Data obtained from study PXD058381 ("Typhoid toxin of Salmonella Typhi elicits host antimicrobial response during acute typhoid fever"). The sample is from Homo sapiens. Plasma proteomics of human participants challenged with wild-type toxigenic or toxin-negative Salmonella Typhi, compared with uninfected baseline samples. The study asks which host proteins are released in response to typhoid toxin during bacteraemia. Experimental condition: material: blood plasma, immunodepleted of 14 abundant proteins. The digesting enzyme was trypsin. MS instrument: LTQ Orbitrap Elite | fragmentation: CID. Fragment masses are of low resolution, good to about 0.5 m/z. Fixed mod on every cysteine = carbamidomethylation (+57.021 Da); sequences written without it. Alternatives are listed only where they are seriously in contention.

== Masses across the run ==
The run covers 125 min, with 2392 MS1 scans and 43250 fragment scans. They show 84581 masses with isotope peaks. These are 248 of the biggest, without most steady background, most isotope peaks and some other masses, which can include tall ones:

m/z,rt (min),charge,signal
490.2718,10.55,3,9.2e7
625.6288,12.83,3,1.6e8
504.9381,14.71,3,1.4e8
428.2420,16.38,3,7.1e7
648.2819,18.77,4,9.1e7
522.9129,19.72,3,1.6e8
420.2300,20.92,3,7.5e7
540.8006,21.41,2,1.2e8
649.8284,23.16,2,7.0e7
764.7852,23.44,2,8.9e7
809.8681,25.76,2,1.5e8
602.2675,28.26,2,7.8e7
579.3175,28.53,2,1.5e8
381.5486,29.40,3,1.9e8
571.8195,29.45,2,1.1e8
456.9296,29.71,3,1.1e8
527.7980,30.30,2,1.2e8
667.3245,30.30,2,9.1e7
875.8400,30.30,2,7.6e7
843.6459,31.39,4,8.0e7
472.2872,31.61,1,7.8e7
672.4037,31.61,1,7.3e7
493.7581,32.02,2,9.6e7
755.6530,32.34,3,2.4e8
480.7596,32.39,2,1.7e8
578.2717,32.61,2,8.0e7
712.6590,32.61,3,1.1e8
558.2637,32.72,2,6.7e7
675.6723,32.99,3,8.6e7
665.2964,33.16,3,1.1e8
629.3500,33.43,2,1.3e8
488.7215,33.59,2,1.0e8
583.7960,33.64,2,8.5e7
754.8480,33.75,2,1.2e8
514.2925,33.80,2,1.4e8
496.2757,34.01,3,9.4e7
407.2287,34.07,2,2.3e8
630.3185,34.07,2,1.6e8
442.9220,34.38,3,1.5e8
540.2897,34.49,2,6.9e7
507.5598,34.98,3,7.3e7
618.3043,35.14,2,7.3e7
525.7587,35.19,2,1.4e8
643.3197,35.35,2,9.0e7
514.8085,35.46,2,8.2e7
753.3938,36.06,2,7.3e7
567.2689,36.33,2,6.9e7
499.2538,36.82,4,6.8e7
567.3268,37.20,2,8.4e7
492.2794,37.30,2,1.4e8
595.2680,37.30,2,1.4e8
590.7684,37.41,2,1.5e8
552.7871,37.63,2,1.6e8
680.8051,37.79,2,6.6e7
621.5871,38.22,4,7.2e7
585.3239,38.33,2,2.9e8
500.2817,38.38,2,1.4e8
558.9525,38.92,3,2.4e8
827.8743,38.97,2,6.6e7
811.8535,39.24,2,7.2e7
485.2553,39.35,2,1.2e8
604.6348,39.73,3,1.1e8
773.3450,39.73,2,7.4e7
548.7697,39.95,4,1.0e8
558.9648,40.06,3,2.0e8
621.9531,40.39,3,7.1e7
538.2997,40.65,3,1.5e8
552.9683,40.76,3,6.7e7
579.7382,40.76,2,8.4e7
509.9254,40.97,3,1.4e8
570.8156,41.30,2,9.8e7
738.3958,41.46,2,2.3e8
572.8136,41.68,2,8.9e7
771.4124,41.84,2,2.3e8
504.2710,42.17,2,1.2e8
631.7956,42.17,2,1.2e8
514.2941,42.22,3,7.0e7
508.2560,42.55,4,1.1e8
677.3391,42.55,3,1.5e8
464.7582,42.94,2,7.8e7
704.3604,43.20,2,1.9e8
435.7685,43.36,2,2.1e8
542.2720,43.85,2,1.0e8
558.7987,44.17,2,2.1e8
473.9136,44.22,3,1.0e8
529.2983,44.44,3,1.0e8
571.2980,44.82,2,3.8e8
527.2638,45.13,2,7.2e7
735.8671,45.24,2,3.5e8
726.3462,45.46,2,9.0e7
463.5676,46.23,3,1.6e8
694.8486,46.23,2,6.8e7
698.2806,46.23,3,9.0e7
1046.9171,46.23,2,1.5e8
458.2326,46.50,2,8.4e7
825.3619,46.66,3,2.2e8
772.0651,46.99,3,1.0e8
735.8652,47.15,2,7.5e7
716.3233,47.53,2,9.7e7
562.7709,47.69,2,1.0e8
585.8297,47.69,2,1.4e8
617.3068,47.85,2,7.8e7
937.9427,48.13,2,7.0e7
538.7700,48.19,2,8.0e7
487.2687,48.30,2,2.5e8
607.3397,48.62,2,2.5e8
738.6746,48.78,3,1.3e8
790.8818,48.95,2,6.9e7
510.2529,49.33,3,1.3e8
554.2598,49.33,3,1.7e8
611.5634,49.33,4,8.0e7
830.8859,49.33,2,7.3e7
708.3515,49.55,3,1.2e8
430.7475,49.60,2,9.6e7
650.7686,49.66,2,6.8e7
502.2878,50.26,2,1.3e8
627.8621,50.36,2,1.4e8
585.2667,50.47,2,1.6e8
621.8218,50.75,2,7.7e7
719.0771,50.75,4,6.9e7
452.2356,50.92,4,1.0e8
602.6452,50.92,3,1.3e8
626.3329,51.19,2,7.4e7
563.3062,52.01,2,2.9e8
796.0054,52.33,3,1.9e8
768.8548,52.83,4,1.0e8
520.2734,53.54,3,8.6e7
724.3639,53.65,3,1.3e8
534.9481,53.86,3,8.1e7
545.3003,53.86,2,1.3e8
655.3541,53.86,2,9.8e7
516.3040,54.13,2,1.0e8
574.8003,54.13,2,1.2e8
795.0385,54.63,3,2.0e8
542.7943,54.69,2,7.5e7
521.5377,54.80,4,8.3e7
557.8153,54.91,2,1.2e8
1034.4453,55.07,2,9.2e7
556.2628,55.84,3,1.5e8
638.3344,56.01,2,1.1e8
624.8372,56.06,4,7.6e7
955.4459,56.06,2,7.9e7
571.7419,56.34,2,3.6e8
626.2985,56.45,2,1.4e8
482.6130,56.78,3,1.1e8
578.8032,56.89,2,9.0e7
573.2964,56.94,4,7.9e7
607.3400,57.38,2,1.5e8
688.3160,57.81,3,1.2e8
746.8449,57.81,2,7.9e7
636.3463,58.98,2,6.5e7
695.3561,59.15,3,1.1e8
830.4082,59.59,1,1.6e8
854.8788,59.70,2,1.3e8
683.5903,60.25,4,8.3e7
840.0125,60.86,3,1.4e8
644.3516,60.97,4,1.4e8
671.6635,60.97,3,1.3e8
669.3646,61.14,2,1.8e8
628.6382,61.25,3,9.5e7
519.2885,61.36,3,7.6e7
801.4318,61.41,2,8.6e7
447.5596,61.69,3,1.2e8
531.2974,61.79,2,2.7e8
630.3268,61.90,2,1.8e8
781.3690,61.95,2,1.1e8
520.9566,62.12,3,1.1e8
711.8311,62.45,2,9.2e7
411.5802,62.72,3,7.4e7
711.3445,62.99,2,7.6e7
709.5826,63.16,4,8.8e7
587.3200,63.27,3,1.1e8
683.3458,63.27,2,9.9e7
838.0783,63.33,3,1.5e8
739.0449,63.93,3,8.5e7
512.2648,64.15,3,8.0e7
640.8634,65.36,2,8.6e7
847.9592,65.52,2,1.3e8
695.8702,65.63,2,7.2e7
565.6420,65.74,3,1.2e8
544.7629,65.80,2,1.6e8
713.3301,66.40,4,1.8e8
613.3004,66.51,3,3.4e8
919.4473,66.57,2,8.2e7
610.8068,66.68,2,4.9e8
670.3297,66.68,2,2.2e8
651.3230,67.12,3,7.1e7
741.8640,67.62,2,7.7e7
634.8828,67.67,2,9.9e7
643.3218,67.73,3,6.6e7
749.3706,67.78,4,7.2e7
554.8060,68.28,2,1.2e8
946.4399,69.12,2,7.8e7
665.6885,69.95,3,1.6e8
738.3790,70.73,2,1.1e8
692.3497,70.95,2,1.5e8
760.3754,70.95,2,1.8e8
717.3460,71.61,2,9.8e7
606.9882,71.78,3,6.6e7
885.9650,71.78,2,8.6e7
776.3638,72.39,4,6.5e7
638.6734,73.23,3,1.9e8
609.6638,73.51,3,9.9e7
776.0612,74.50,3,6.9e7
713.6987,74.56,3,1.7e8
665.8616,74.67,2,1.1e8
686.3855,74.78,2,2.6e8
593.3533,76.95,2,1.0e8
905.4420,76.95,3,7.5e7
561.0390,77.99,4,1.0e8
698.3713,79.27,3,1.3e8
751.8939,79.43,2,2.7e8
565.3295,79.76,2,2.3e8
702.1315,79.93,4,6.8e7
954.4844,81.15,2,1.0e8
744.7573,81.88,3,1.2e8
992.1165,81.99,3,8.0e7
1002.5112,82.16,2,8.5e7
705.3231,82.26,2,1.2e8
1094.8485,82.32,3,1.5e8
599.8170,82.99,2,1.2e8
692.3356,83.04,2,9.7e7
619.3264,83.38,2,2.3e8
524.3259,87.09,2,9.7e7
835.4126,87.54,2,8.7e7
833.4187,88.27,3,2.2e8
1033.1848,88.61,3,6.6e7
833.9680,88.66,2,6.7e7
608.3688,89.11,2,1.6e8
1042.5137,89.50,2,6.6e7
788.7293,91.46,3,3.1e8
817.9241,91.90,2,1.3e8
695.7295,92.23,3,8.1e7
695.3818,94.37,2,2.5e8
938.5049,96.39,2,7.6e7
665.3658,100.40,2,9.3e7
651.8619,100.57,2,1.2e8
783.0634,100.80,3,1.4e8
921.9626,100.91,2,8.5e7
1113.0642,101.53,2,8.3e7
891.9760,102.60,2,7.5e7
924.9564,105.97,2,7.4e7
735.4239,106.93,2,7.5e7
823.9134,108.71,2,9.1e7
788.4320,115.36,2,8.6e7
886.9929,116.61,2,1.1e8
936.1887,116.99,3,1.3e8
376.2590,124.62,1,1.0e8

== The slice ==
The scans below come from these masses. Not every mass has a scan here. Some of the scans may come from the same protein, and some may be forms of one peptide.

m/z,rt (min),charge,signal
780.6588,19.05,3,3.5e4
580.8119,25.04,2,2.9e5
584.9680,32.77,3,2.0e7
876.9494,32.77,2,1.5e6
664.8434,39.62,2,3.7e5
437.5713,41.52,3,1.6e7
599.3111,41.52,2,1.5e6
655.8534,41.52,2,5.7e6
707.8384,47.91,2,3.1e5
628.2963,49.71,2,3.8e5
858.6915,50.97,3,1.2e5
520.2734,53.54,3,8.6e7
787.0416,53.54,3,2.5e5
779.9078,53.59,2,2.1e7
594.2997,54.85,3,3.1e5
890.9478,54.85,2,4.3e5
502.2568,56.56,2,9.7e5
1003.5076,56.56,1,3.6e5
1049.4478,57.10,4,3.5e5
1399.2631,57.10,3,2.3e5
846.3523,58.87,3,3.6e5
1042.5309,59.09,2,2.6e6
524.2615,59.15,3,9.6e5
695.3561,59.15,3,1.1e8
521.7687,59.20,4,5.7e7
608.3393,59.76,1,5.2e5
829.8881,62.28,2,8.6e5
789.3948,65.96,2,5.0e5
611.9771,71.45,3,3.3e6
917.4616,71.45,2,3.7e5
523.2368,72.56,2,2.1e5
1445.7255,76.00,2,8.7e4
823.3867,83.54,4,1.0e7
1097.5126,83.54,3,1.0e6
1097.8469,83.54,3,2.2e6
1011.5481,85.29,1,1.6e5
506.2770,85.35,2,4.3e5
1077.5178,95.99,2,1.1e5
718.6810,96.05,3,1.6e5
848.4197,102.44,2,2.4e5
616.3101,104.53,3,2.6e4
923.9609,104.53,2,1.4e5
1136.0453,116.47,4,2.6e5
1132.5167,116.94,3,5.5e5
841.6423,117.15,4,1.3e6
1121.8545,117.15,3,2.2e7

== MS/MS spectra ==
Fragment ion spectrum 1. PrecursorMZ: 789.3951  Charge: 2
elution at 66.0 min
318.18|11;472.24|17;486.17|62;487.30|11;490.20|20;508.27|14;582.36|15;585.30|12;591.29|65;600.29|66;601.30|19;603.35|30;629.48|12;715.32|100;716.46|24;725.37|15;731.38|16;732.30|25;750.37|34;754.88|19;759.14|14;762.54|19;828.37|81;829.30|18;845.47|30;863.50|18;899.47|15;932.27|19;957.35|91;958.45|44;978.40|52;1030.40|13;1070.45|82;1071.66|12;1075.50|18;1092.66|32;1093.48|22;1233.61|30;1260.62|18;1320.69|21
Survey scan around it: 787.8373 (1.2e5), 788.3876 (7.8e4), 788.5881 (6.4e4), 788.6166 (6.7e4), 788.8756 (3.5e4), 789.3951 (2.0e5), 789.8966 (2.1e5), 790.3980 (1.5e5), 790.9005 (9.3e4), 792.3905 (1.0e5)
Peptide: SGLSYLELDNPAGNK
Match confidence: almost certain, 99%
Protein: Complement component C7 (C7, P10643)
Fragment assignments: y3 (318.18), y5 (486.17), y5 isotope (487.30), b5-H2O (490.20), b5 (508.27), y6-H2O (582.36), y6 (600.29), y6 isotope (601.30), b6-H2O (603.35), y7 (715.32), y7 isotope (716.46), b7-H2O (732.30), b7 (750.37), y8 (828.37), y8 isotope (829.30), b8-H2O (845.47), b8 (863.50), y9 (957.35), y9 isotope (958.45), b9 (978.40), y10 (1070.45), b10-NH3 (1075.50), b10 (1092.66), b10 isotope (1093.48), y11 (1233.61), b12 (1260.62), y12 (1320.69)

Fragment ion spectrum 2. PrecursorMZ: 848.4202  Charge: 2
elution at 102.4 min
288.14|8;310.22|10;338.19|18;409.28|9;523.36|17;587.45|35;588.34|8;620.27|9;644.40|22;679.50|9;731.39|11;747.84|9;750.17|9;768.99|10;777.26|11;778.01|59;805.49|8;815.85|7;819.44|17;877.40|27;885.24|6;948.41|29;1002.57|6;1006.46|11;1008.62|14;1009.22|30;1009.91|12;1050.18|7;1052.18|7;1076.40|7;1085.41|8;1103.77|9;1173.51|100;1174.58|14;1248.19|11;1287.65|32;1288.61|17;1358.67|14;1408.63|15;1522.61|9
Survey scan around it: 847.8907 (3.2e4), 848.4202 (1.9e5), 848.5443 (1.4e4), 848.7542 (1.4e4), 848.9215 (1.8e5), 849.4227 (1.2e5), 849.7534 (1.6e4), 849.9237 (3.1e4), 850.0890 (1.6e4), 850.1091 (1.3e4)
Peptide: (fo)-LPVANPQACENWLR
Match confidence: highly likely, 90%
Protein: Complement C1r subcomponent (C1R, P00736)
Fragment assignments: y2 (288.14), a3 (310.22), b3 (338.19), b4 (409.28), b5 (523.36), y9++ (587.45), y4 (588.34), b6 (620.27), y10++ (644.40), b7-NH3 (731.39), y13-H2O++ (768.99), y13++ (778.01), b8 (819.44), y6 (877.40), y7 (948.41), y8 (1076.40), y9 (1173.51), y9 isotope (1174.58), y10 (1287.65), y10 isotope (1288.61), y11 (1358.67), b12 (1408.63)

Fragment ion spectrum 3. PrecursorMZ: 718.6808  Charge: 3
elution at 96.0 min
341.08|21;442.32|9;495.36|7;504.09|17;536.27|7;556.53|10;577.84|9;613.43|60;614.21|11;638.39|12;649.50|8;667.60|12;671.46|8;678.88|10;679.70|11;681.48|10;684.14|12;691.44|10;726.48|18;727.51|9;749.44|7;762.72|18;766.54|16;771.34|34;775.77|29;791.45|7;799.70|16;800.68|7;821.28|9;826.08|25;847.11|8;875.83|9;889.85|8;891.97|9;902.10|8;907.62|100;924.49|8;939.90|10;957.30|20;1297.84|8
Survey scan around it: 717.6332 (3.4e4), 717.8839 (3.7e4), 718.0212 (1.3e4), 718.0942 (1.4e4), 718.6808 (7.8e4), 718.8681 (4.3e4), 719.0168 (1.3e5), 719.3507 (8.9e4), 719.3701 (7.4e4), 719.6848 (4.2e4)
Peptide: (fo)-NVVYTCNEGYSLIGNPVAR
Match confidence: highly likely, 85%
Protein: Complement component C7 (C7, P10643)
Fragment assignments: b3 (341.08), y4 (442.32), b4 (504.09), y10-H2O++ (536.27), y5 (556.53), y6 (613.43), y12++ (638.39), b11-H2O++ (649.50), y7 (726.48), y7 isotope (727.51), y14-H2O++ (766.54), b13++ (771.34), y14++ (775.77), y15++ (826.08), y16++ (907.62), y17++ (957.30)

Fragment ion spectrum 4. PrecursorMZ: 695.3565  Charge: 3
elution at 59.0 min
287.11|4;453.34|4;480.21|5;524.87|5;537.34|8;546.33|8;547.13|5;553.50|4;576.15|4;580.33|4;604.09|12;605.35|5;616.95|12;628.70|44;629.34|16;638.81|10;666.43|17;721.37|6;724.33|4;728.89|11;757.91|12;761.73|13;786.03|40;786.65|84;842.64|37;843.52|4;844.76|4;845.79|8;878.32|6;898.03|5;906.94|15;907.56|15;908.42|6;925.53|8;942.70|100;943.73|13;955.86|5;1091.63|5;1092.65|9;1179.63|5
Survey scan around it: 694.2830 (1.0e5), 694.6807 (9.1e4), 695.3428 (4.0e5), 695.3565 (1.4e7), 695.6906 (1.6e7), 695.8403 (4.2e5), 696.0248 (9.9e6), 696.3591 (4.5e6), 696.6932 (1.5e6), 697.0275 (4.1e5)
Peptide: SLAELGGHLDQQVEEFRR
Match confidence: highly likely, 90%
Protein: Apolipoprotein A-IV (APOA4, P06727)
Fragment assignments: y8++ (546.33), y9++ (604.09), y16+++ (628.70), y11++ (728.89), y13++ (786.03), y14++ (842.64), b9 (878.32), y15-H2O++ (898.03), y15++ (906.94), y16++ (942.70), y8 (1091.63)

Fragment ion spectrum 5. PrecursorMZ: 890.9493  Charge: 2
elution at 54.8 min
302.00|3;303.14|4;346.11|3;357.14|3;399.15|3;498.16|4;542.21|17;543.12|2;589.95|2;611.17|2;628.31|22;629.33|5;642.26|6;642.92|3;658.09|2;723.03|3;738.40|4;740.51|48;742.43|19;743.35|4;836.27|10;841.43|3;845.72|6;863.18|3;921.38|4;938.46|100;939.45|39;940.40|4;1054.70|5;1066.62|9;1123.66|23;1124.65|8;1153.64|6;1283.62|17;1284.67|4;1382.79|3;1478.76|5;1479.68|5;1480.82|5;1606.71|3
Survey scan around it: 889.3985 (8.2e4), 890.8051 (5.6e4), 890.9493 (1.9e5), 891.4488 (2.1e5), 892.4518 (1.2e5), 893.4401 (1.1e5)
Peptide: (fo)-CLPVCGKPVNPVEQR
Match confidence: highly likely, 90%
Protein: Complement C1r subcomponent (C1R, P00736)
Fragment assignments: b2 (302.00), y2 (303.14), b3 (399.15), b4 (498.16), y5-NH3 (611.17), y5 (628.31), y5 isotope (629.33), y11++ (642.26), b5 (658.09), y13++ (740.51), y6 (742.43), y6 isotope (743.35), y7 (841.43), y8-NH3 (921.38), y8 (938.46), y8 isotope (939.45), y9 (1066.62), y10 (1123.66), y10 isotope (1124.65), b10 (1153.64), y11 (1283.62), y11 isotope (1284.67), y12 (1382.79), b13 (1478.76), y13 (1479.68), y13 isotope (1480.82), b14 (1606.71)

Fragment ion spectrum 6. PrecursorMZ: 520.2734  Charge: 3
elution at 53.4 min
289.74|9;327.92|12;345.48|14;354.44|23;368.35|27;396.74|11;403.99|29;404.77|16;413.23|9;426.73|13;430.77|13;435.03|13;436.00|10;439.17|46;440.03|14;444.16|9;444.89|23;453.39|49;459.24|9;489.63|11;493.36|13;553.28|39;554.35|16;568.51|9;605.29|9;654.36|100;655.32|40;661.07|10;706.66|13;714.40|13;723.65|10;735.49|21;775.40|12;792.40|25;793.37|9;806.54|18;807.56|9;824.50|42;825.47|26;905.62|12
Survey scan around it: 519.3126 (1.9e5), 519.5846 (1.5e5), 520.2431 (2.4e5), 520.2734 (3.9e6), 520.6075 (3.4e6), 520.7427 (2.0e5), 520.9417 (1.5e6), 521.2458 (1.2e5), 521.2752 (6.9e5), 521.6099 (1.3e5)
Peptide: LNHQLEGLTFQMK
Match confidence: almost certain, 99%
Protein: Apolipoprotein A-IV (APOA4, P06727)
Fragment assignments: y5++ (327.92), b6++ (368.35), b7++ (396.74), b8++ (453.39), b4 (493.36), y4 (553.28), y4 isotope (554.35), b10-H2O++ (568.51), y5 (654.36), y5 isotope (655.32), y12++ (723.65), b6 (735.49), b7 (792.40), b7 isotope (793.37), y7 (824.50), y7 isotope (825.47), b8 (905.62)

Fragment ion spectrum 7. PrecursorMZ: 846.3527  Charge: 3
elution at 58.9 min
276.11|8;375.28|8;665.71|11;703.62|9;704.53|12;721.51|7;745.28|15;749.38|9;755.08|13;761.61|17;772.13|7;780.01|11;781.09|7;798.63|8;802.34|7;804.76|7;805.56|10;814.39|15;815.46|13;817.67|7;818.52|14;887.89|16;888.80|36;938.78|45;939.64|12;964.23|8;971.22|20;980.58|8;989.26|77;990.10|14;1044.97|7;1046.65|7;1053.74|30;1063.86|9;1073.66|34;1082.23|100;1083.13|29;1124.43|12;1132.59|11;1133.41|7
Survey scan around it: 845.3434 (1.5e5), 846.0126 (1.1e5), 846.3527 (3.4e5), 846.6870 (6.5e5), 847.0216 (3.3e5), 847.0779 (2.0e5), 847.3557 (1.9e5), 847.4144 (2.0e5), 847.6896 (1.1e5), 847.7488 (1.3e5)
Peptide: (fo)-SCVGETTESTQCEDEELEHLR
Match confidence: less likely, 30%
Alternative assignments: S(fo)CVGETTESTQCEDEELEHLR (less likely, 10%)
Localization is not certain.
Protein: Complement component C7 (C7, P10643), if the peptide is right
Fragment assignments (top candidate): b2 (276.11), b3 (375.28), y10++ (665.71), b7-H2O (745.28), b13++ (749.38), y19+++ (755.08), y12++ (780.01), y13-H2O++ (814.39), y14++ (887.89), y15++ (938.78), y16++ (989.26), y17++ (1053.74), y18++ (1082.23)

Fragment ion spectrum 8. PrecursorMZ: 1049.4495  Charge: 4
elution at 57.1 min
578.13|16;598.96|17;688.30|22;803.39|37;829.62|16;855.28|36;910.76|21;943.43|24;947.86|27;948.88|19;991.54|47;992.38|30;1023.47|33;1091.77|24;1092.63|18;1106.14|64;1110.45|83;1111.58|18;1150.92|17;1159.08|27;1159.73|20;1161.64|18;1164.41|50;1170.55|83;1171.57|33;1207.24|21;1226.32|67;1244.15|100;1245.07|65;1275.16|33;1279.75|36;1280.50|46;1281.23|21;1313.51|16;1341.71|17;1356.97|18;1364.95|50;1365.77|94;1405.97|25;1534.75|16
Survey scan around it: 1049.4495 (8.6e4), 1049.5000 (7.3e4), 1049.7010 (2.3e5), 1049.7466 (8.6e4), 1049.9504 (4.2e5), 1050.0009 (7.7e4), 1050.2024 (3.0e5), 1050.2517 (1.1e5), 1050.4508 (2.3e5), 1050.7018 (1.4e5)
Peptide: SVAVYGQYGGQPCVGNAFETQSCEPTRGCPTEEGCGER
Match confidence: highly likely, 90%
Protein: Complement component C7 (C7, P10643)
Fragment assignments: y5 (578.13), b7-NH3 (688.30), y14++ (803.39), y24+++ (910.76), y25+++ (943.43), y16++ (947.86), y17++ (991.54), y19++ (1106.14), b11 (1110.45), b11 isotope (1111.58), b22++ (1150.92), y20-H2O++ (1161.64), y31+++ (1164.41), y20++ (1170.55), y21++ (1244.15), y22++ (1279.75), y34+++ (1280.50), y35+++ (1313.51), y24++ (1364.95)

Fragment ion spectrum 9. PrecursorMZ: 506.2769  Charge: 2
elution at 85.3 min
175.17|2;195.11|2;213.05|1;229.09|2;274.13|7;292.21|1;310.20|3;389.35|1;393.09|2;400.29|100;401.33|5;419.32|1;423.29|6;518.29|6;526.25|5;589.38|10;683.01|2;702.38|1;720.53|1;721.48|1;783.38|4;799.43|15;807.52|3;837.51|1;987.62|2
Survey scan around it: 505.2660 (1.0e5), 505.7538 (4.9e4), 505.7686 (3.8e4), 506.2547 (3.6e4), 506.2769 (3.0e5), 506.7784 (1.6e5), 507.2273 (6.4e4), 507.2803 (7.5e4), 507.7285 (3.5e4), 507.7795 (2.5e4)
Peptide: (fo)-LAPLAEDVR
Match confidence: highly likely, 85%
Protein: Apolipoprotein A-IV (APOA4, P06727)
Fragment assignments: y1 (175.17), b2-H2O (195.11), y2 (274.13), b3-H2O (292.21), b3 (310.20), y7++ (400.29), b4 (423.29), y4 (518.29), y5 (589.38), y7 (799.43), b8 (837.51)

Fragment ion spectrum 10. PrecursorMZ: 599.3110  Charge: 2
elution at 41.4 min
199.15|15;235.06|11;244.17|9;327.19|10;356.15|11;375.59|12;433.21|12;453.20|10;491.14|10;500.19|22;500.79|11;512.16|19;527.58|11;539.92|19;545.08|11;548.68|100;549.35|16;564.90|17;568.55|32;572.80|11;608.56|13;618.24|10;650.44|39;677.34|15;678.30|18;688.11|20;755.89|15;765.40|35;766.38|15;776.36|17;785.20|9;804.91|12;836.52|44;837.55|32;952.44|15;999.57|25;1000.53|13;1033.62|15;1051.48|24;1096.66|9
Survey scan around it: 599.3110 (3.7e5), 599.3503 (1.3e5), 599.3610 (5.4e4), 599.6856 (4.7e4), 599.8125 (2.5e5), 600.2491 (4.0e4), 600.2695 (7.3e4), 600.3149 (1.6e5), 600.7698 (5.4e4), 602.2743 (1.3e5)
Peptide: TPYADEFKVK
Match confidence: almost certain, 99%
Protein: Apolipoprotein A-IV (APOA4, P06727)
Fragment assignments: b2 (199.15), b4 (433.21), y9++ (548.68), y5 (650.44), b6 (677.34), y6 (765.40), y6 isotope (766.38), y7 (836.52), b8 (952.44), y8 (999.57), y8 isotope (1000.53), b9-H2O (1033.62), b9 (1051.48), y9 (1096.66)

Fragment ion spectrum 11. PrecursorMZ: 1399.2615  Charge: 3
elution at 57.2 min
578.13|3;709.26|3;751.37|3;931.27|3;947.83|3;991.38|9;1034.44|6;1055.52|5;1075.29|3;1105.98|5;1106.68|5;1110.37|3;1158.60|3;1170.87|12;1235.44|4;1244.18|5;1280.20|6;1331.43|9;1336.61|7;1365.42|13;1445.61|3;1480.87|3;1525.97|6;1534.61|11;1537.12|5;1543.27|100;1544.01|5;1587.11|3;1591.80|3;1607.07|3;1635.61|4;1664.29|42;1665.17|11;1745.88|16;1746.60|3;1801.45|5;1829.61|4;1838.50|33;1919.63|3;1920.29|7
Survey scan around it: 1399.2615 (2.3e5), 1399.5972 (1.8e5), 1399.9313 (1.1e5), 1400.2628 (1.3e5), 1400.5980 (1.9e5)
Peptide: SVAVYGQYGGQPCVGNAFETQSCEPTRGCPTEEGCGER as its M+1 isotope
Match confidence: highly likely, 90%
Protein: Complement component C7 (C7, P10643)
Fragment assignments: y5 (578.13), y16++ (947.83), y9 (1034.44), y18++ (1055.52), y19++ (1105.98), b11 (1110.37), y20++ (1170.87), y21++ (1244.18), y23++ (1336.61), y24++ (1365.42), y27-NH3++ or y27-H2O++ (1534.61), y27++ (1543.27), y28++ (1607.07), y29++ (1635.61), y30++ (1664.29), y31++ (1745.88), y33++ (1838.50)

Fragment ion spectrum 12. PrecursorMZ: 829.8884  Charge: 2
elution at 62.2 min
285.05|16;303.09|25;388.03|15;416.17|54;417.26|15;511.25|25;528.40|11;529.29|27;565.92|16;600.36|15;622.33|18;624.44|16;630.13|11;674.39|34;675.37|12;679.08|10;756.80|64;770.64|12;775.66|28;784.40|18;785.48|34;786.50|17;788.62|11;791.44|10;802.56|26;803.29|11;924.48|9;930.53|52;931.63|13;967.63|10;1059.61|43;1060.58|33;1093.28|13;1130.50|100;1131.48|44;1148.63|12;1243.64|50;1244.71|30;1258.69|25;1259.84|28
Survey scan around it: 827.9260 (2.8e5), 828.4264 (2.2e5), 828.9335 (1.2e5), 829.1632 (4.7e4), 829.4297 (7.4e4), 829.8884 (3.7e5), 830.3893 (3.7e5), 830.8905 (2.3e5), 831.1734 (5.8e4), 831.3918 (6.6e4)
Peptide: (fo)-CNLLAEKQYGFCK
Match confidence: highly likely, 85%
Protein: Alpha-2-HS-glycoprotein (AHSG, P02765)
Fragment assignments: b2-H2O (285.05), b2 (303.09), b3 (416.17), b3 isotope (417.26), y4 or b4-H2O (511.25), b4 (529.29), y9++ or b9-H2O++ (565.92), b5 (600.36), y10++ (622.33), y5 (674.39), y5 isotope (675.37), y11++ (679.08), b12++ (756.80), y6-H2O (784.40), y7 (930.53), y7 isotope (931.63), y8 (1059.61), y8 isotope (1060.58), y9 (1130.50), y9 isotope (1131.48), b9 (1148.63), y10 (1243.64), y10 isotope (1244.71)

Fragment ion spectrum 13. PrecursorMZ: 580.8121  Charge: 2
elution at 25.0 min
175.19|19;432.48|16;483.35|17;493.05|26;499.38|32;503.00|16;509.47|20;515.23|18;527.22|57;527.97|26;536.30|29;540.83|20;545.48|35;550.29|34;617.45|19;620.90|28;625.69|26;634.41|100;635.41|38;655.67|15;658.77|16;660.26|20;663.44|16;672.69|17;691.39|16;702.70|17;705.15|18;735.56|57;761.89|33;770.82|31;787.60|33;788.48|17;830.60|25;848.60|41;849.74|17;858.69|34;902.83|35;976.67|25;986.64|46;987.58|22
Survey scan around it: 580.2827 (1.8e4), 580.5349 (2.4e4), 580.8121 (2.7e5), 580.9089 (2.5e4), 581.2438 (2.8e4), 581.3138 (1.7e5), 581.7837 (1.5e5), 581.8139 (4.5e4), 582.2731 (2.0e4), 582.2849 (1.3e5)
Peptide: (fo)-RQLTPYAQR
Match confidence: highly likely, 85%
Protein: Apolipoprotein A-IV (APOA4, P06727)
Fragment assignments: y1 (175.19), b4-H2O (509.47), b4 (527.22), y5-NH3 (617.45), y5 (634.41), y5 isotope (635.41), y6 (735.56), b6 (787.60), b6 isotope (788.48), y7-H2O or a7 (830.60), y7 (848.60), y7 isotope (849.74), b7 (858.69), y8 (976.67), b8 (986.64), b8 isotope (987.58)

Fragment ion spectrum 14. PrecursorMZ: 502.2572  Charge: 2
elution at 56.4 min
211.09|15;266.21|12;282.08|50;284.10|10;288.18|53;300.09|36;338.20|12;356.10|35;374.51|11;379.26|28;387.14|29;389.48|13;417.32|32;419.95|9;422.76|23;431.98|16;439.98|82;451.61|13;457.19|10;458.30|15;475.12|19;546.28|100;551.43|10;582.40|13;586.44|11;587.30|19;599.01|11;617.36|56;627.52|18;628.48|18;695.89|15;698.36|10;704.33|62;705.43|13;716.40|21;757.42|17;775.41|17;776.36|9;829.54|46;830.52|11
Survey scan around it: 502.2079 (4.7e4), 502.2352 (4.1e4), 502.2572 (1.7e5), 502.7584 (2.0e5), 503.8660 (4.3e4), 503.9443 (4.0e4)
Peptide: (fo)-ISASAEELR
Match confidence: highly likely, 90%
Protein: Apolipoprotein A-IV (APOA4, P06727)
Fragment assignments: b2-H2O (211.09), b3-H2O (282.08), y2 (288.18), b3 (300.09), b4 (387.14), y3 (417.32), y8++ (431.98), b5 (458.30), y4 (546.28), b6 (587.30), y5 (617.36), b7-H2O (698.36), y6 (704.33), y6 isotope (705.43), b7 (716.40), y7-H2O (757.42), y7 (775.41), y7 isotope (776.36), b8 (829.54), b8 isotope (830.52)

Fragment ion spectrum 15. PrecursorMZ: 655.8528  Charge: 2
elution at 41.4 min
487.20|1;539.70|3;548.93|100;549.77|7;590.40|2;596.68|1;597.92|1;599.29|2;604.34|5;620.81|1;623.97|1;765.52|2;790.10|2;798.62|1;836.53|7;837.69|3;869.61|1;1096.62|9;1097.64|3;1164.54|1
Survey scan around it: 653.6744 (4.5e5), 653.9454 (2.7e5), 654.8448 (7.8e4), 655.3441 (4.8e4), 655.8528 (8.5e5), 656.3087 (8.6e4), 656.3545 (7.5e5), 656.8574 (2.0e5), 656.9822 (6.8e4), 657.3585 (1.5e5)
Against scan 10, the neutral mass is about 113.08 Da heavier. The two peak together, so the shorter may have broken off the longer in the ion source. Recurring here: that scan's y6, y7, y9 and y9++.
Peptide: LTPYADEFKVK
Match confidence: almost certain, 99%
Protein: Apolipoprotein A-IV (APOA4, P06727)
Fragment assignments: y9++ (548.93), y10++ (599.29), y6 (765.52), y7 (836.53), y7 isotope (837.69), y9 (1096.62), y9 isotope (1097.64)

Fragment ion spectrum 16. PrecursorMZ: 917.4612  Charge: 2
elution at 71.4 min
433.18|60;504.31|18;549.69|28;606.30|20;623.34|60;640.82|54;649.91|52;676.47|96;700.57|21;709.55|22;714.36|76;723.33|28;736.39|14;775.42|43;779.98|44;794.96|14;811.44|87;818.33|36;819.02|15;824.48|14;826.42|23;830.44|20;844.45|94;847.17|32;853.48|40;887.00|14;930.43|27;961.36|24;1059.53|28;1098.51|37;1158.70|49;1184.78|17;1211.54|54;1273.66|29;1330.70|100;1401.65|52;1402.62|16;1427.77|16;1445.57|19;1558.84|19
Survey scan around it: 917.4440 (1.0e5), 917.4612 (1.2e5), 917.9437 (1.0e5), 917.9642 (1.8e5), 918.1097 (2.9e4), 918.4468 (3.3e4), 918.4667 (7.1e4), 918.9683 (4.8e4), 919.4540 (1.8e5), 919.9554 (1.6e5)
Peptide: (fo)-LGPHAGDVEGHLSFLEK
Match confidence: highly likely, 90%
Protein: Apolipoprotein A-IV (APOA4, P06727)
Fragment assignments: b4 (433.18), b5 (504.31), b11++ (549.69), y5-NH3 or b12++ (606.30), y5 (623.34), b13++ (649.91), b7 (676.47), b14++ (723.33), y6 (736.39), b8 (775.42), b15++ (779.98), y15++ (818.33), b16++ (844.45), y16++ (847.17), y8 (930.43), b10 (961.36), y9 (1059.53), b11 (1098.51), y10 (1158.70), b12 (1211.54), y11 (1273.66), y12 (1330.70), y13 (1401.65), y13 isotope (1402.62), b14-H2O (1427.77), b14 (1445.57), b15 (1558.84)

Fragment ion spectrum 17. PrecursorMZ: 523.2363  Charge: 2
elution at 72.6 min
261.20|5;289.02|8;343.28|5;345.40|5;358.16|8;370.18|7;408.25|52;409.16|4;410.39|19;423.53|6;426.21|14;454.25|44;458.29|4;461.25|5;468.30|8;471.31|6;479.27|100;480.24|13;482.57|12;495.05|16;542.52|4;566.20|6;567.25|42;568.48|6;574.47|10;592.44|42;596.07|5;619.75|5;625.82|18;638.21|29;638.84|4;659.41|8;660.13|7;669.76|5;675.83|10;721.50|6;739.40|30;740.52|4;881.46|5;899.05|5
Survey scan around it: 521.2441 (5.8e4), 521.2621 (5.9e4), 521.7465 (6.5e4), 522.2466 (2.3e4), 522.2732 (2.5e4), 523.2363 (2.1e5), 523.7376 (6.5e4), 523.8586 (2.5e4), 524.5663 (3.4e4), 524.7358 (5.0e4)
Peptide: (fo)-DYFIATCK
Match confidence: highly likely, 90%
Protein: Complement C1r subcomponent (C1R, P00736)
Fragment assignments: y3 (408.25), y3 isotope (409.16), a3 (426.21), b3 (454.25), y4-H2O (461.25), y4 (479.27), y4 isotope (480.24), b4 (567.25), y5 (592.44), b5 (638.21), y6 or b6 (739.40), b7-H2O (881.46)

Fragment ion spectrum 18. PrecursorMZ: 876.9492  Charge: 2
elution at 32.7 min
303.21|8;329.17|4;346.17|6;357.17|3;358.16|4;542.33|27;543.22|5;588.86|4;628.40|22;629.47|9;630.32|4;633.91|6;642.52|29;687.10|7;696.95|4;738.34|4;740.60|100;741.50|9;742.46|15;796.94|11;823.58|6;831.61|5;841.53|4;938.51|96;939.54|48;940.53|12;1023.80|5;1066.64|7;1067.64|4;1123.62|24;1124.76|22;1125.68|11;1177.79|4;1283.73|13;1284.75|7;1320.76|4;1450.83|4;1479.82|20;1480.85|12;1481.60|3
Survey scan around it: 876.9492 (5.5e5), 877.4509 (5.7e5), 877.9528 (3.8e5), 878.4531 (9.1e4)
Compared with scan 5, this peptide measures about 28.00 Da lighter. The peaks in common include scan 5's y7, y8, y9, y10, y11, y11++, y13 and y13++. Shifted by that mass: scan 5's b5 to 630.32, b13 to 1450.83.
Peptide: CLPVCGKPVNPVEQR
Match confidence: almost certain, 99%
Protein: Complement C1r subcomponent (C1R, P00736)
Fragment assignments: y2 (303.21), y5 (628.40), y5 isotope (629.47), b5 (630.32), y11++ (642.52), y13++ (740.60), y6 (742.46), y14++ (796.94), y7-H2O (823.58), y7 (841.53), y8 (938.51), y8 isotope (939.54), y9 (1066.64), y9 isotope (1067.64), y10 (1123.62), y10 isotope (1124.76), y11 (1283.73), y11 isotope (1284.75), b13 (1450.83), y13 (1479.82), y13 isotope (1480.85)

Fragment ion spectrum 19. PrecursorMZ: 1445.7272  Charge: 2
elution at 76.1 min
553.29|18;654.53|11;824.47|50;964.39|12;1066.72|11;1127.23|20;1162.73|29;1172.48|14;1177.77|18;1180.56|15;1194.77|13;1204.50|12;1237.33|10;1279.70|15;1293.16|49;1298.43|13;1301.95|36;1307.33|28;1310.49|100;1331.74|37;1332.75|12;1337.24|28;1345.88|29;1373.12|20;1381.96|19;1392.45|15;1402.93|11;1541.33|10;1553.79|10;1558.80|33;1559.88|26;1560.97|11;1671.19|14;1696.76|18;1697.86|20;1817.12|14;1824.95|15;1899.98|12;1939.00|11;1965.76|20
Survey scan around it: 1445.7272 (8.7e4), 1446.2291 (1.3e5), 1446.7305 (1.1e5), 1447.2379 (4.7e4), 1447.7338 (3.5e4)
Compared with scan 6, this peptide measures about 1331.64 Da heavier. Shared peaks include scan 6's y4, y5 and y7. Moved by the same mass: scan 6's b4 to 1824.95 (b16 here).
Peptide: SLAPYAQDTQEKLNHQLEGLTFQMK
Match confidence: almost certain, 99%
Protein: Apolipoprotein A-IV (APOA4, P06727)
Fragment assignments: y4 (553.29), y5 (654.53), y7 (824.47), y9 (1066.72), y10 (1194.77), b11 (1204.50), b23++ (1307.33), y22++ (1310.49), y11 (1331.74), y23++ (1345.88), y13 (1558.80), b15 (1696.76), b15 isotope (1697.86), b16 (1824.95)

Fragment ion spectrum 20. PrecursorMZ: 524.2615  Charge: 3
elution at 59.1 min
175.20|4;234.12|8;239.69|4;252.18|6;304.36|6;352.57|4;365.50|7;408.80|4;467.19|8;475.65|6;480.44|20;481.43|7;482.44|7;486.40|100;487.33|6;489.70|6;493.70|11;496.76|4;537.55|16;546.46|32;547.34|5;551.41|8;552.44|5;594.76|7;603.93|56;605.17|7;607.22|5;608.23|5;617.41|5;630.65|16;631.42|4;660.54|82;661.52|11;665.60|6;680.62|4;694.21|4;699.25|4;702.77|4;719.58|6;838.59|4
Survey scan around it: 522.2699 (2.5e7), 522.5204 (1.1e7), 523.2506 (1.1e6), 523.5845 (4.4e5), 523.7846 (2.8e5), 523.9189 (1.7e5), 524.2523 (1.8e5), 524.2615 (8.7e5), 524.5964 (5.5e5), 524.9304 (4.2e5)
Compared with scan 4, the neutral mass is about 513.29 Da lighter. The two peak together, so the shorter may have broken off the longer in the ion source. Recurring here: scan 4's y8++ and y9++. Shifted by that mass: scan 4's b9 to 365.50 (b4 here).
Peptide: GGHLDQQVEEFRR
Match confidence: almost certain, 99%
Protein: Apolipoprotein A-IV (APOA4, P06727)
Fragment assignments: y1 (175.20), b3-H2O (234.12), b3 (252.18), b4 (365.50), b5 (480.44), b5 isotope (481.43), y11+++ (486.40), y8-H2O++ (537.55), y8++ (546.46), y9++ (603.93), y10++ (660.54), b12++ (699.25)

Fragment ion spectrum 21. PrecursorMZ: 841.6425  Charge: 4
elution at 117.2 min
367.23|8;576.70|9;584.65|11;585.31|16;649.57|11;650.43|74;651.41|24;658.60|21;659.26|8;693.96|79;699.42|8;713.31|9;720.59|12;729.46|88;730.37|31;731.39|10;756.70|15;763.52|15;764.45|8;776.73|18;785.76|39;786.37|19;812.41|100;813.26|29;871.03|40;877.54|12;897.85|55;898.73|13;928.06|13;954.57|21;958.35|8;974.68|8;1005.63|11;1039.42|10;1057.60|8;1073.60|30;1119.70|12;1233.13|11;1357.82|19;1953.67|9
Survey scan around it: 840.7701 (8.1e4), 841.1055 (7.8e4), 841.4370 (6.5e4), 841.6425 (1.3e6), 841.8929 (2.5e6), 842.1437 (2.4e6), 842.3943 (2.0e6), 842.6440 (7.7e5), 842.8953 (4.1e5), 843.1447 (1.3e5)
Peptide: QPNCDDPETEEAALVAIDYINQNLPWGYK
Match confidence: highly likely, 90%
Protein: Alpha-2-HS-glycoprotein (AHSG, P02765)
Fragment assignments: y3 (367.23), y5 (650.43), y5 isotope (651.41), b11++ (658.60), b12++ (693.96), b6-NH3 (713.31), b13++ (729.46), y6 (763.52), y6 isotope (764.45), b14++ (785.76), y13++ (812.41), b16++ (871.03), y7 (877.54), y15++ (897.85), y8 (1005.63), b9-H2O (1039.42), y9 (1119.70), b24++ (1357.82)

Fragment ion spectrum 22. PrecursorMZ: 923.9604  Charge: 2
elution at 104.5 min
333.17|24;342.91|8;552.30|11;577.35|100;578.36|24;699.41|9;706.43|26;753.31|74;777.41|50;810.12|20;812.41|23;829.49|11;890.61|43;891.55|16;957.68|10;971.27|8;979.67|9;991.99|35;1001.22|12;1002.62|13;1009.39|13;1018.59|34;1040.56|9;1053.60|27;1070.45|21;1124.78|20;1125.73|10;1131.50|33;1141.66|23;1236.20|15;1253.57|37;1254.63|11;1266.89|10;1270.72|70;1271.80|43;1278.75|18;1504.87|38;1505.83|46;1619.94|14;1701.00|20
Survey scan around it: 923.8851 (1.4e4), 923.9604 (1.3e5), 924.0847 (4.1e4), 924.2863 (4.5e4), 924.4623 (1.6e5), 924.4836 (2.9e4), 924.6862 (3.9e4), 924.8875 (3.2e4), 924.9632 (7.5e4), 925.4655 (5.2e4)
Peptide: NNNPEFLQLAEPFWK
Match confidence: almost certain, 99%
Protein: Complement component C7 (C7, P10643)
Fragment assignments: y2 (333.17), b5-NH3 (552.30), y4 (577.35), y4 isotope (578.36), b6-NH3 (699.41), y5 (706.43), y12++ (753.31), y6 (777.41), y13++ (810.12), b7-NH3 (812.41), b7 (829.49), y7 (890.61), y7 isotope (891.55), y8 (1018.59), b9-NH3 (1053.60), b9 (1070.45), y9 (1131.50), b10 (1141.66), b11 (1270.72), b11 isotope (1271.80), y10 (1278.75), y12 (1504.87), b14 (1701.00)

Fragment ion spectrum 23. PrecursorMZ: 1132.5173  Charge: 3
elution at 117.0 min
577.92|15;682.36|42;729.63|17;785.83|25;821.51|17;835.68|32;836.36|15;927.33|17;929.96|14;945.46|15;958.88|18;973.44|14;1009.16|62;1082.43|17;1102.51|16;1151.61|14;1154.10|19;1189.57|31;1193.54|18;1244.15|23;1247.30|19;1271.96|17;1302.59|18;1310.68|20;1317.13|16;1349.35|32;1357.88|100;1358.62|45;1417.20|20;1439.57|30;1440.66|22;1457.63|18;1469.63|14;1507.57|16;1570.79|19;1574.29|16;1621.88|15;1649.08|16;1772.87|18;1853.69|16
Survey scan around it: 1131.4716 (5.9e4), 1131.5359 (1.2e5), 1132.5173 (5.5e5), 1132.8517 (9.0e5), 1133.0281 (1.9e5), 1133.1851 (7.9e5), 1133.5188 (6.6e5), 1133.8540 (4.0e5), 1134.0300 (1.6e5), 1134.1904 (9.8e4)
Peptide: QPNCDDPETEEAALVAIDYINQNLPW(diox)GYK
Match confidence: less likely, 35%
Protein: Alpha-2-HS-glycoprotein (AHSG, P02765), if the peptide is right
Fragment assignments: y5 (682.36), b13++ (729.63), b14++ (785.83), b15++ (835.68), b17++ (927.33), y9 (1151.61), b22++ (1244.15), b24++ (1357.88), a12 (1358.62), b13-H2O (1439.57), b13-H2O isotope (1440.66), b13 (1457.63), b14 (1570.79), b17 (1853.69)

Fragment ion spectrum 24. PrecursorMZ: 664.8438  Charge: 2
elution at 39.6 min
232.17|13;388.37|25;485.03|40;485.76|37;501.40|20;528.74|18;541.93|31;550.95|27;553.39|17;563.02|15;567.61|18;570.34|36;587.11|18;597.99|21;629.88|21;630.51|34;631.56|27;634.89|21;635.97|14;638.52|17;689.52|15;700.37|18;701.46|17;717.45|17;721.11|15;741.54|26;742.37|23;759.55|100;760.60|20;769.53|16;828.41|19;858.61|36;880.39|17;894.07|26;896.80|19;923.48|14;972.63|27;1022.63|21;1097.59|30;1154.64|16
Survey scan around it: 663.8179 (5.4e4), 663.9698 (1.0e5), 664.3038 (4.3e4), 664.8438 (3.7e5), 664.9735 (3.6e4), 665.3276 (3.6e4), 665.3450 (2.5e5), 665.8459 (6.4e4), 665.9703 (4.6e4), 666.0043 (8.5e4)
Peptide: IDQNVEELK(fo)GR
Match confidence: highly likely, 90%
Protein: Apolipoprotein A-IV (APOA4, P06727)
Fragment assignments: y2 (232.17), y3 (388.37), y4 (501.40), y9-H2O++ (541.93), y9++ (550.95), b5-NH3 (553.39), b5 (570.34), y5 (630.51), y6-H2O (741.54), y6 (759.55), y6 isotope (760.60), b7 (828.41), y7 (858.61), b8-H2O (923.48), y8 (972.63), b9 (1097.59), b10 (1154.64)

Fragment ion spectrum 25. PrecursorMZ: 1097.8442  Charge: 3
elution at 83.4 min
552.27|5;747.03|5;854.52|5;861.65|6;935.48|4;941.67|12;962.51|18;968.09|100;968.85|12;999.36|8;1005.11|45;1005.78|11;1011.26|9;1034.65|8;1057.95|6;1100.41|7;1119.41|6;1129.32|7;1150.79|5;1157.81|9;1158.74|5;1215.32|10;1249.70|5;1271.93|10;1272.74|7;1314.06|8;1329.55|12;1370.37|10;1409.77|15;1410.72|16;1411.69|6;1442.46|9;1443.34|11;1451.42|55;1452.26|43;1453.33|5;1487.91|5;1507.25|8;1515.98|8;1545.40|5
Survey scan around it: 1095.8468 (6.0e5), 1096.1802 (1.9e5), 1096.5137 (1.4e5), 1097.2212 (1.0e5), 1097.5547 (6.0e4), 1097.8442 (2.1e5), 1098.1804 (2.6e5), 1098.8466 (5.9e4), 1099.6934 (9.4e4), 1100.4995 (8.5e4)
Peptide: FLEPFDIDDHQQ(deam)VHCPYDQLQIYANGK
Match confidence: less likely, 25%
Alternative assignments: FLEPFDIDDHQ(deam)QVHCPYDQLQIYANGK (less likely, 20%); FLEPFDIDDHQQVHCPYDQLQIYAN(deam)GK (less likely, 15%); FLEPFDIDDHQQVHCPYDQLQ(deam)IYANGK (less likely, 15%)
Localization is not certain.
Protein: Complement C1r subcomponent (C1R, P00736), if the peptide is right
Fragment assignments (top candidate): y5 (552.27), b15++ (941.67), y16++ (968.09), y25+++ (1011.26), y9 (1034.65), y18++ (1100.41), y19++ (1157.81), y20++ (1215.32), y21++ (1271.93), b21++ (1314.06), y22++ or a11 (1329.55), y12 (1409.77), y12 isotope (1410.72), b23-H2O++ or y24-NH3++ (1443.34), y24++ (1451.42), b24++ (1487.91), y25-H2O++ (1507.25)

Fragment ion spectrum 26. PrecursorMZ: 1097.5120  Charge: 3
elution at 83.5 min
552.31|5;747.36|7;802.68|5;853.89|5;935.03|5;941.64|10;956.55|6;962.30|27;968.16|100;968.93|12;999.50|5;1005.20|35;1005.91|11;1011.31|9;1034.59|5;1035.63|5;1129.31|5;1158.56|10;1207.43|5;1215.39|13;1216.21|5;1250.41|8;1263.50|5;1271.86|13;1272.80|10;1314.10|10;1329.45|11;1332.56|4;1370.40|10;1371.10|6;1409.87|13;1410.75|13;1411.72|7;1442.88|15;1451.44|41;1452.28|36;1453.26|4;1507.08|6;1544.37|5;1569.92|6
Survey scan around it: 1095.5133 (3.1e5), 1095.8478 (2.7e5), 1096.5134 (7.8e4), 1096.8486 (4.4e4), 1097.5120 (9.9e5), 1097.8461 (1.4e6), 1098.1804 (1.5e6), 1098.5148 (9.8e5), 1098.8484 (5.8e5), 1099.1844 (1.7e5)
Peptide: FLEPFDIDDHQQVHCPYDQLQIYANGK
Match confidence: highly likely, 90%
Protein: Complement C1r subcomponent (C1R, P00736)
Fragment assignments: y5 (552.31), y14++ (853.89), b15++ (941.64), y9 (1034.59), b18++ (1129.31), y20++ (1215.39), y21++ (1271.86), y22++ (1329.45), b22++ (1370.40), y12 (1409.87), y12 isotope (1410.75), b23-H2O++ or y24-NH3++ (1442.88), y24++ (1451.44), b25++ (1544.37), y13 (1569.92)

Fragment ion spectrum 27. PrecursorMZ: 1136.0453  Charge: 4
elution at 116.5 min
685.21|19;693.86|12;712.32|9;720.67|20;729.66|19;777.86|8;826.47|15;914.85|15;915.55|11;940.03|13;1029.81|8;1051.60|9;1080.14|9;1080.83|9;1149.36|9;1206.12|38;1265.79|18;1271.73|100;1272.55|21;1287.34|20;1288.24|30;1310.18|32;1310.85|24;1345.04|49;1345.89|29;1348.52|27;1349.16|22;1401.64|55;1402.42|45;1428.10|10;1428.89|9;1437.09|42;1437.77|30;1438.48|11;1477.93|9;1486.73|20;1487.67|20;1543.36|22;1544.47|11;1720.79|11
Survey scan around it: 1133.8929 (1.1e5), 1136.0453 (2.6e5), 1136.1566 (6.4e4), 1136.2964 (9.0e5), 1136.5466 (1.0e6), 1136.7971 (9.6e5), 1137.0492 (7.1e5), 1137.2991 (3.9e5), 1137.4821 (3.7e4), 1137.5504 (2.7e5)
Peptide: QPNCDDPETEEAALVAIDYINQNLPWGYKHTLNQIDEVK
Match confidence: highly likely, 90%
Protein: Alpha-2-HS-glycoprotein (AHSG, P02765)
Fragment assignments: b12++ (693.86), b6-H2O (712.32), y19++ (1149.36), y20++ (1206.12), y33+++ (1271.73), y21++ (1287.34), y22++ (1345.04), y23++ or y36+++ (1401.64), y24++ (1437.09), y25++ (1486.73), y12 (1487.67)

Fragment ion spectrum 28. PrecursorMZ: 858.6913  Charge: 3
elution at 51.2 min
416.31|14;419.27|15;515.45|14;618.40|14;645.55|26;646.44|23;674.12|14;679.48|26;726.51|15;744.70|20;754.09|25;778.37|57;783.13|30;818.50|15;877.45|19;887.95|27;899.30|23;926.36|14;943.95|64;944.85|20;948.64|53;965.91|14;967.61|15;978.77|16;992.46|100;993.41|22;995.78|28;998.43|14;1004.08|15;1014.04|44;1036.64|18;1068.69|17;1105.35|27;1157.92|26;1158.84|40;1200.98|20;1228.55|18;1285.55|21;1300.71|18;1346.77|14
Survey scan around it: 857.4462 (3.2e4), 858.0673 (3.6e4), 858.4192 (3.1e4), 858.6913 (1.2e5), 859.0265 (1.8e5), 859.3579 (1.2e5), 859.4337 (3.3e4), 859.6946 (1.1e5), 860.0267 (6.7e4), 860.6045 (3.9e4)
Peptide: CVCKMPYECGPSLDVCAQDER
Match confidence: almost certain, 99%
Protein: Complement component C7 (C7, P10643)
Fragment assignments: y3 (419.27), y5 (618.40), y11++ (645.55), y12++ (674.12), b5 (679.48), b12-H2O++ (726.51), y13++ (754.09), y6 (778.37), b13-H2O++ (783.13), y14++ (818.50), y7 (877.45), y16++ (948.64), y8 (992.46), y8 isotope (993.41), y17++ (1014.04), y19++ (1157.92), b9 (1228.55), b10 (1285.55), y12 (1346.77)

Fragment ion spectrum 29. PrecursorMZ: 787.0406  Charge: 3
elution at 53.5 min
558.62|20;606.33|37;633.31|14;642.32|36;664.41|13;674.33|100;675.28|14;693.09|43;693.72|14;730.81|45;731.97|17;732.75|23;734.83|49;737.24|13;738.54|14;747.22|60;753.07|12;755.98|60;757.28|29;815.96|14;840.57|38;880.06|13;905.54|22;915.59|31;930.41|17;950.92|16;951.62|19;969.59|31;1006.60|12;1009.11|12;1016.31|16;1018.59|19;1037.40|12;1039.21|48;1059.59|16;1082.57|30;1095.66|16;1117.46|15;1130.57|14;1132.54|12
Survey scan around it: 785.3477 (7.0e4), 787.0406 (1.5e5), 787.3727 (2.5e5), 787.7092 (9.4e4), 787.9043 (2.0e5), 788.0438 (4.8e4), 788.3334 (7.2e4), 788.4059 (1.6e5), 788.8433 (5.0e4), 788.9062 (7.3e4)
Peptide: (fo)-EATEAAKCNLLAEKQYGFCK
Match confidence: less likely, 30%
Protein: Alpha-2-HS-glycoprotein (AHSG, P02765), if the peptide is right
Fragment assignments: y5 (674.33), y5 isotope (675.28), y19+++ (734.83), b19+++ (738.54), y13++ (815.96), y14++ (880.06), y15++ (915.59), y7 (930.41), y16++ (950.92), y8 (1059.59), y9 (1130.57)

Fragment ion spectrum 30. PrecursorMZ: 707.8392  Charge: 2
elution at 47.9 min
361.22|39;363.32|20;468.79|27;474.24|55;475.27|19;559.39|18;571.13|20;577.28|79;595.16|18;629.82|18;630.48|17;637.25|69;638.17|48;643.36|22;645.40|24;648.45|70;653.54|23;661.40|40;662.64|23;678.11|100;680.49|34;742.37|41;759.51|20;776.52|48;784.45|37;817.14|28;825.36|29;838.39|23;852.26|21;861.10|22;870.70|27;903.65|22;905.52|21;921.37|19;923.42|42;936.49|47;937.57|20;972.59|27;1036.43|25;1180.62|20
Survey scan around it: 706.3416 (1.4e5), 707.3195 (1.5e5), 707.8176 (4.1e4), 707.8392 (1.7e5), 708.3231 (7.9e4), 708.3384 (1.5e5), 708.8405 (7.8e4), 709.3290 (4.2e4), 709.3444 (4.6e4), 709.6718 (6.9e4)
Peptide: (pyro)-QYGFCKATLSEK
Match confidence: almost certain, 99%
Protein: Alpha-2-HS-glycoprotein (AHSG, P02765)
Fragment assignments: y3 (363.32), y8++ (468.79), y5-H2O (559.39), y5 (577.28), y11-H2O++ (643.36), y6 (648.45), y7-NH3 (759.51), y7 (776.52), b7 (838.39), b8-H2O (921.37), y8 (936.49), y8 isotope (937.57)

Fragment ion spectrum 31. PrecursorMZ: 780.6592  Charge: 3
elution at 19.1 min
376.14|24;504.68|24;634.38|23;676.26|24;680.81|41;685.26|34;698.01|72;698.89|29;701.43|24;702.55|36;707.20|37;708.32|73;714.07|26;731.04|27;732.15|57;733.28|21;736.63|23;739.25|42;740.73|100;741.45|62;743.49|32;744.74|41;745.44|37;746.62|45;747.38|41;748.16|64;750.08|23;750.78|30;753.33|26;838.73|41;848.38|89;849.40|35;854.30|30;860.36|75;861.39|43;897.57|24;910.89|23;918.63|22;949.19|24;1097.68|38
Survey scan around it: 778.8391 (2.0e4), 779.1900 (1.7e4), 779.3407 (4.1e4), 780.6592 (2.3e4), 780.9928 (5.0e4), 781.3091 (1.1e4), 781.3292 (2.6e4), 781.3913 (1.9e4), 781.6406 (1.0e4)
Peptide: (fo)-RPYQEGTPCSQCPSGYHCK
Match confidence: about even, 40%
Protein: Peptidase inhibitor 16 (PI16, Q6UXB8), if the peptide is right
Fragment assignments: y6++ (376.14), y8++ (504.68), y12++ (740.73), b12++ (746.62), b14++ (838.73), y7 (848.38), y7 isotope (849.40), b7 (860.36), b7 isotope (861.39), b16++ (949.19), b18++ (1097.68)

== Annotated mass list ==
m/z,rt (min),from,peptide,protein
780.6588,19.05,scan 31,(fo)-RPYQEGTPCSQCPSGYHCK (only a guess),"PI16, if the peptide is right"
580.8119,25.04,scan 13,(fo)-RQLTPYAQR,APOA4
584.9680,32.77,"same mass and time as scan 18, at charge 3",CLPVCGKPVNPVEQR,C1R
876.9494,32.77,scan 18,CLPVCGKPVNPVEQR,C1R
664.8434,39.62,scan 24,IDQNVEELK(fo)GR,APOA4
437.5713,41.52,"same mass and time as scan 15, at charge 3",LTPYADEFKVK,APOA4
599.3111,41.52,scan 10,TPYADEFKVK,APOA4
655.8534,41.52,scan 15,LTPYADEFKVK,APOA4
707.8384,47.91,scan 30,(pyro)-QYGFCKATLSEK,AHSG
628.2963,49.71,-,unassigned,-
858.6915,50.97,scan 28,CVCKMPYECGPSLDVCAQDER,C7
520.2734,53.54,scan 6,LNHQLEGLTFQMK,APOA4
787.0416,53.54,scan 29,(fo)-EATEAAKCNLLAEKQYGFCK (only a guess),"AHSG, if the peptide is right"
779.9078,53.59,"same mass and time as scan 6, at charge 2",LNHQLEGLTFQMK,APOA4
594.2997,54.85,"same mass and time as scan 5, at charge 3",(fo)-CLPVCGKPVNPVEQR,C1R
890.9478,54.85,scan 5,(fo)-CLPVCGKPVNPVEQR,C1R
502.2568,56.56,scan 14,(fo)-ISASAEELR,APOA4
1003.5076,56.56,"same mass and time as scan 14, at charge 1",(fo)-ISASAEELR,APOA4
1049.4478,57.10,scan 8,SVAVYGQYGGQPCVGNAFETQSCEPTRGCPTEEGCGER,C7
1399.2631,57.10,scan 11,SVAVYGQYGGQPCVGNAFETQSCEPTRGCPTEEGCGER as its M+1 isotope,C7
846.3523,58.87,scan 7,(fo)-SCVGETTESTQCEDEELEHLR (only a guess),"C7, if the peptide is right"
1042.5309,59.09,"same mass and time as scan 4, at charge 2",SLAELGGHLDQQVEEFRR,APOA4
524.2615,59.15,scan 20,GGHLDQQVEEFRR,APOA4
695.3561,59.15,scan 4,SLAELGGHLDQQVEEFRR,APOA4
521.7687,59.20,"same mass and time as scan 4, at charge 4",SLAELGGHLDQQVEEFRR,APOA4
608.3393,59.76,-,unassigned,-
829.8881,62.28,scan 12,(fo)-CNLLAEKQYGFCK,AHSG
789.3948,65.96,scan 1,SGLSYLELDNPAGNK,C7
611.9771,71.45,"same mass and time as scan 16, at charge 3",(fo)-LGPHAGDVEGHLSFLEK,APOA4
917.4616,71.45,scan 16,(fo)-LGPHAGDVEGHLSFLEK,APOA4
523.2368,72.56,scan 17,(fo)-DYFIATCK,C1R
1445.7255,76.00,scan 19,SLAPYAQDTQEKLNHQLEGLTFQMK,APOA4
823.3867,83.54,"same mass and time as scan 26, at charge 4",FLEPFDIDDHQQVHCPYDQLQIYANGK,C1R
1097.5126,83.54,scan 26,FLEPFDIDDHQQVHCPYDQLQIYANGK,C1R
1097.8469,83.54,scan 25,FLEPFDIDDHQQ(deam)VHCPYDQLQIYANGK (only a guess),"C1R, if the peptide is right"
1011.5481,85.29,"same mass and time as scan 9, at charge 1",(fo)-LAPLAEDVR,APOA4
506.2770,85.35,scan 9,(fo)-LAPLAEDVR,APOA4
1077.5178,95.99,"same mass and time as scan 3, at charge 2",(fo)-NVVYTCNEGYSLIGNPVAR,C7
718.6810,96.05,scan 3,(fo)-NVVYTCNEGYSLIGNPVAR,C7
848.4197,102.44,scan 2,(fo)-LPVANPQACENWLR,C1R
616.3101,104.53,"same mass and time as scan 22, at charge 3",NNNPEFLQLAEPFWK,C7
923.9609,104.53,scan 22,NNNPEFLQLAEPFWK,C7
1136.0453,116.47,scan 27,QPNCDDPETEEAALVAIDYINQNLPWGYKHTLNQIDEVK,AHSG
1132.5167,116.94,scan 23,QPNCDDPETEEAALVAIDYINQNLPW(diox)GYK (only a guess),"AHSG, if the peptide is right"
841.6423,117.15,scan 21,QPNCDDPETEEAALVAIDYINQNLPWGYK,AHSG
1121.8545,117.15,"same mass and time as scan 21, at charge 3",QPNCDDPETEEAALVAIDYINQNLPWGYK,AHSG

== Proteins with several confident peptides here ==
- Scans 1, 3, 8, 11, 22 and 28: 5 peptides of Complement component C7 (C7, P10643). These scans cover residues 51-88, 264-278, 386-400, 594-612 and 713-733 of its 843 residues. Scan 7 may belong here too.
- Scans 2, 5, 17, 18 and 26: 4 peptides of Complement C1r subcomponent (C1R, P00736). These scans cover residues 236-262, 332-339, 447-461 and 612-625 of its 705 residues. Scan 25 may belong here too.
- Scans 4, 6, 9, 10, 13, 14, 15, 16, 19, 20 and 24: 11 peptides of Apolipoprotein A-IV (APOA4, P06727). These scans cover residues 155-163, 190-211, 222-246, 256-264, 267-275, 288-305 and 329-345 of its 396 residues.
- Scans 12, 21, 27 and 30: 4 peptides of Alpha-2-HS-glycoprotein (AHSG, P02765). These scans cover residues 29-67 and 219-237 of its 367 residues. Scans 23 and 29 may belong here too.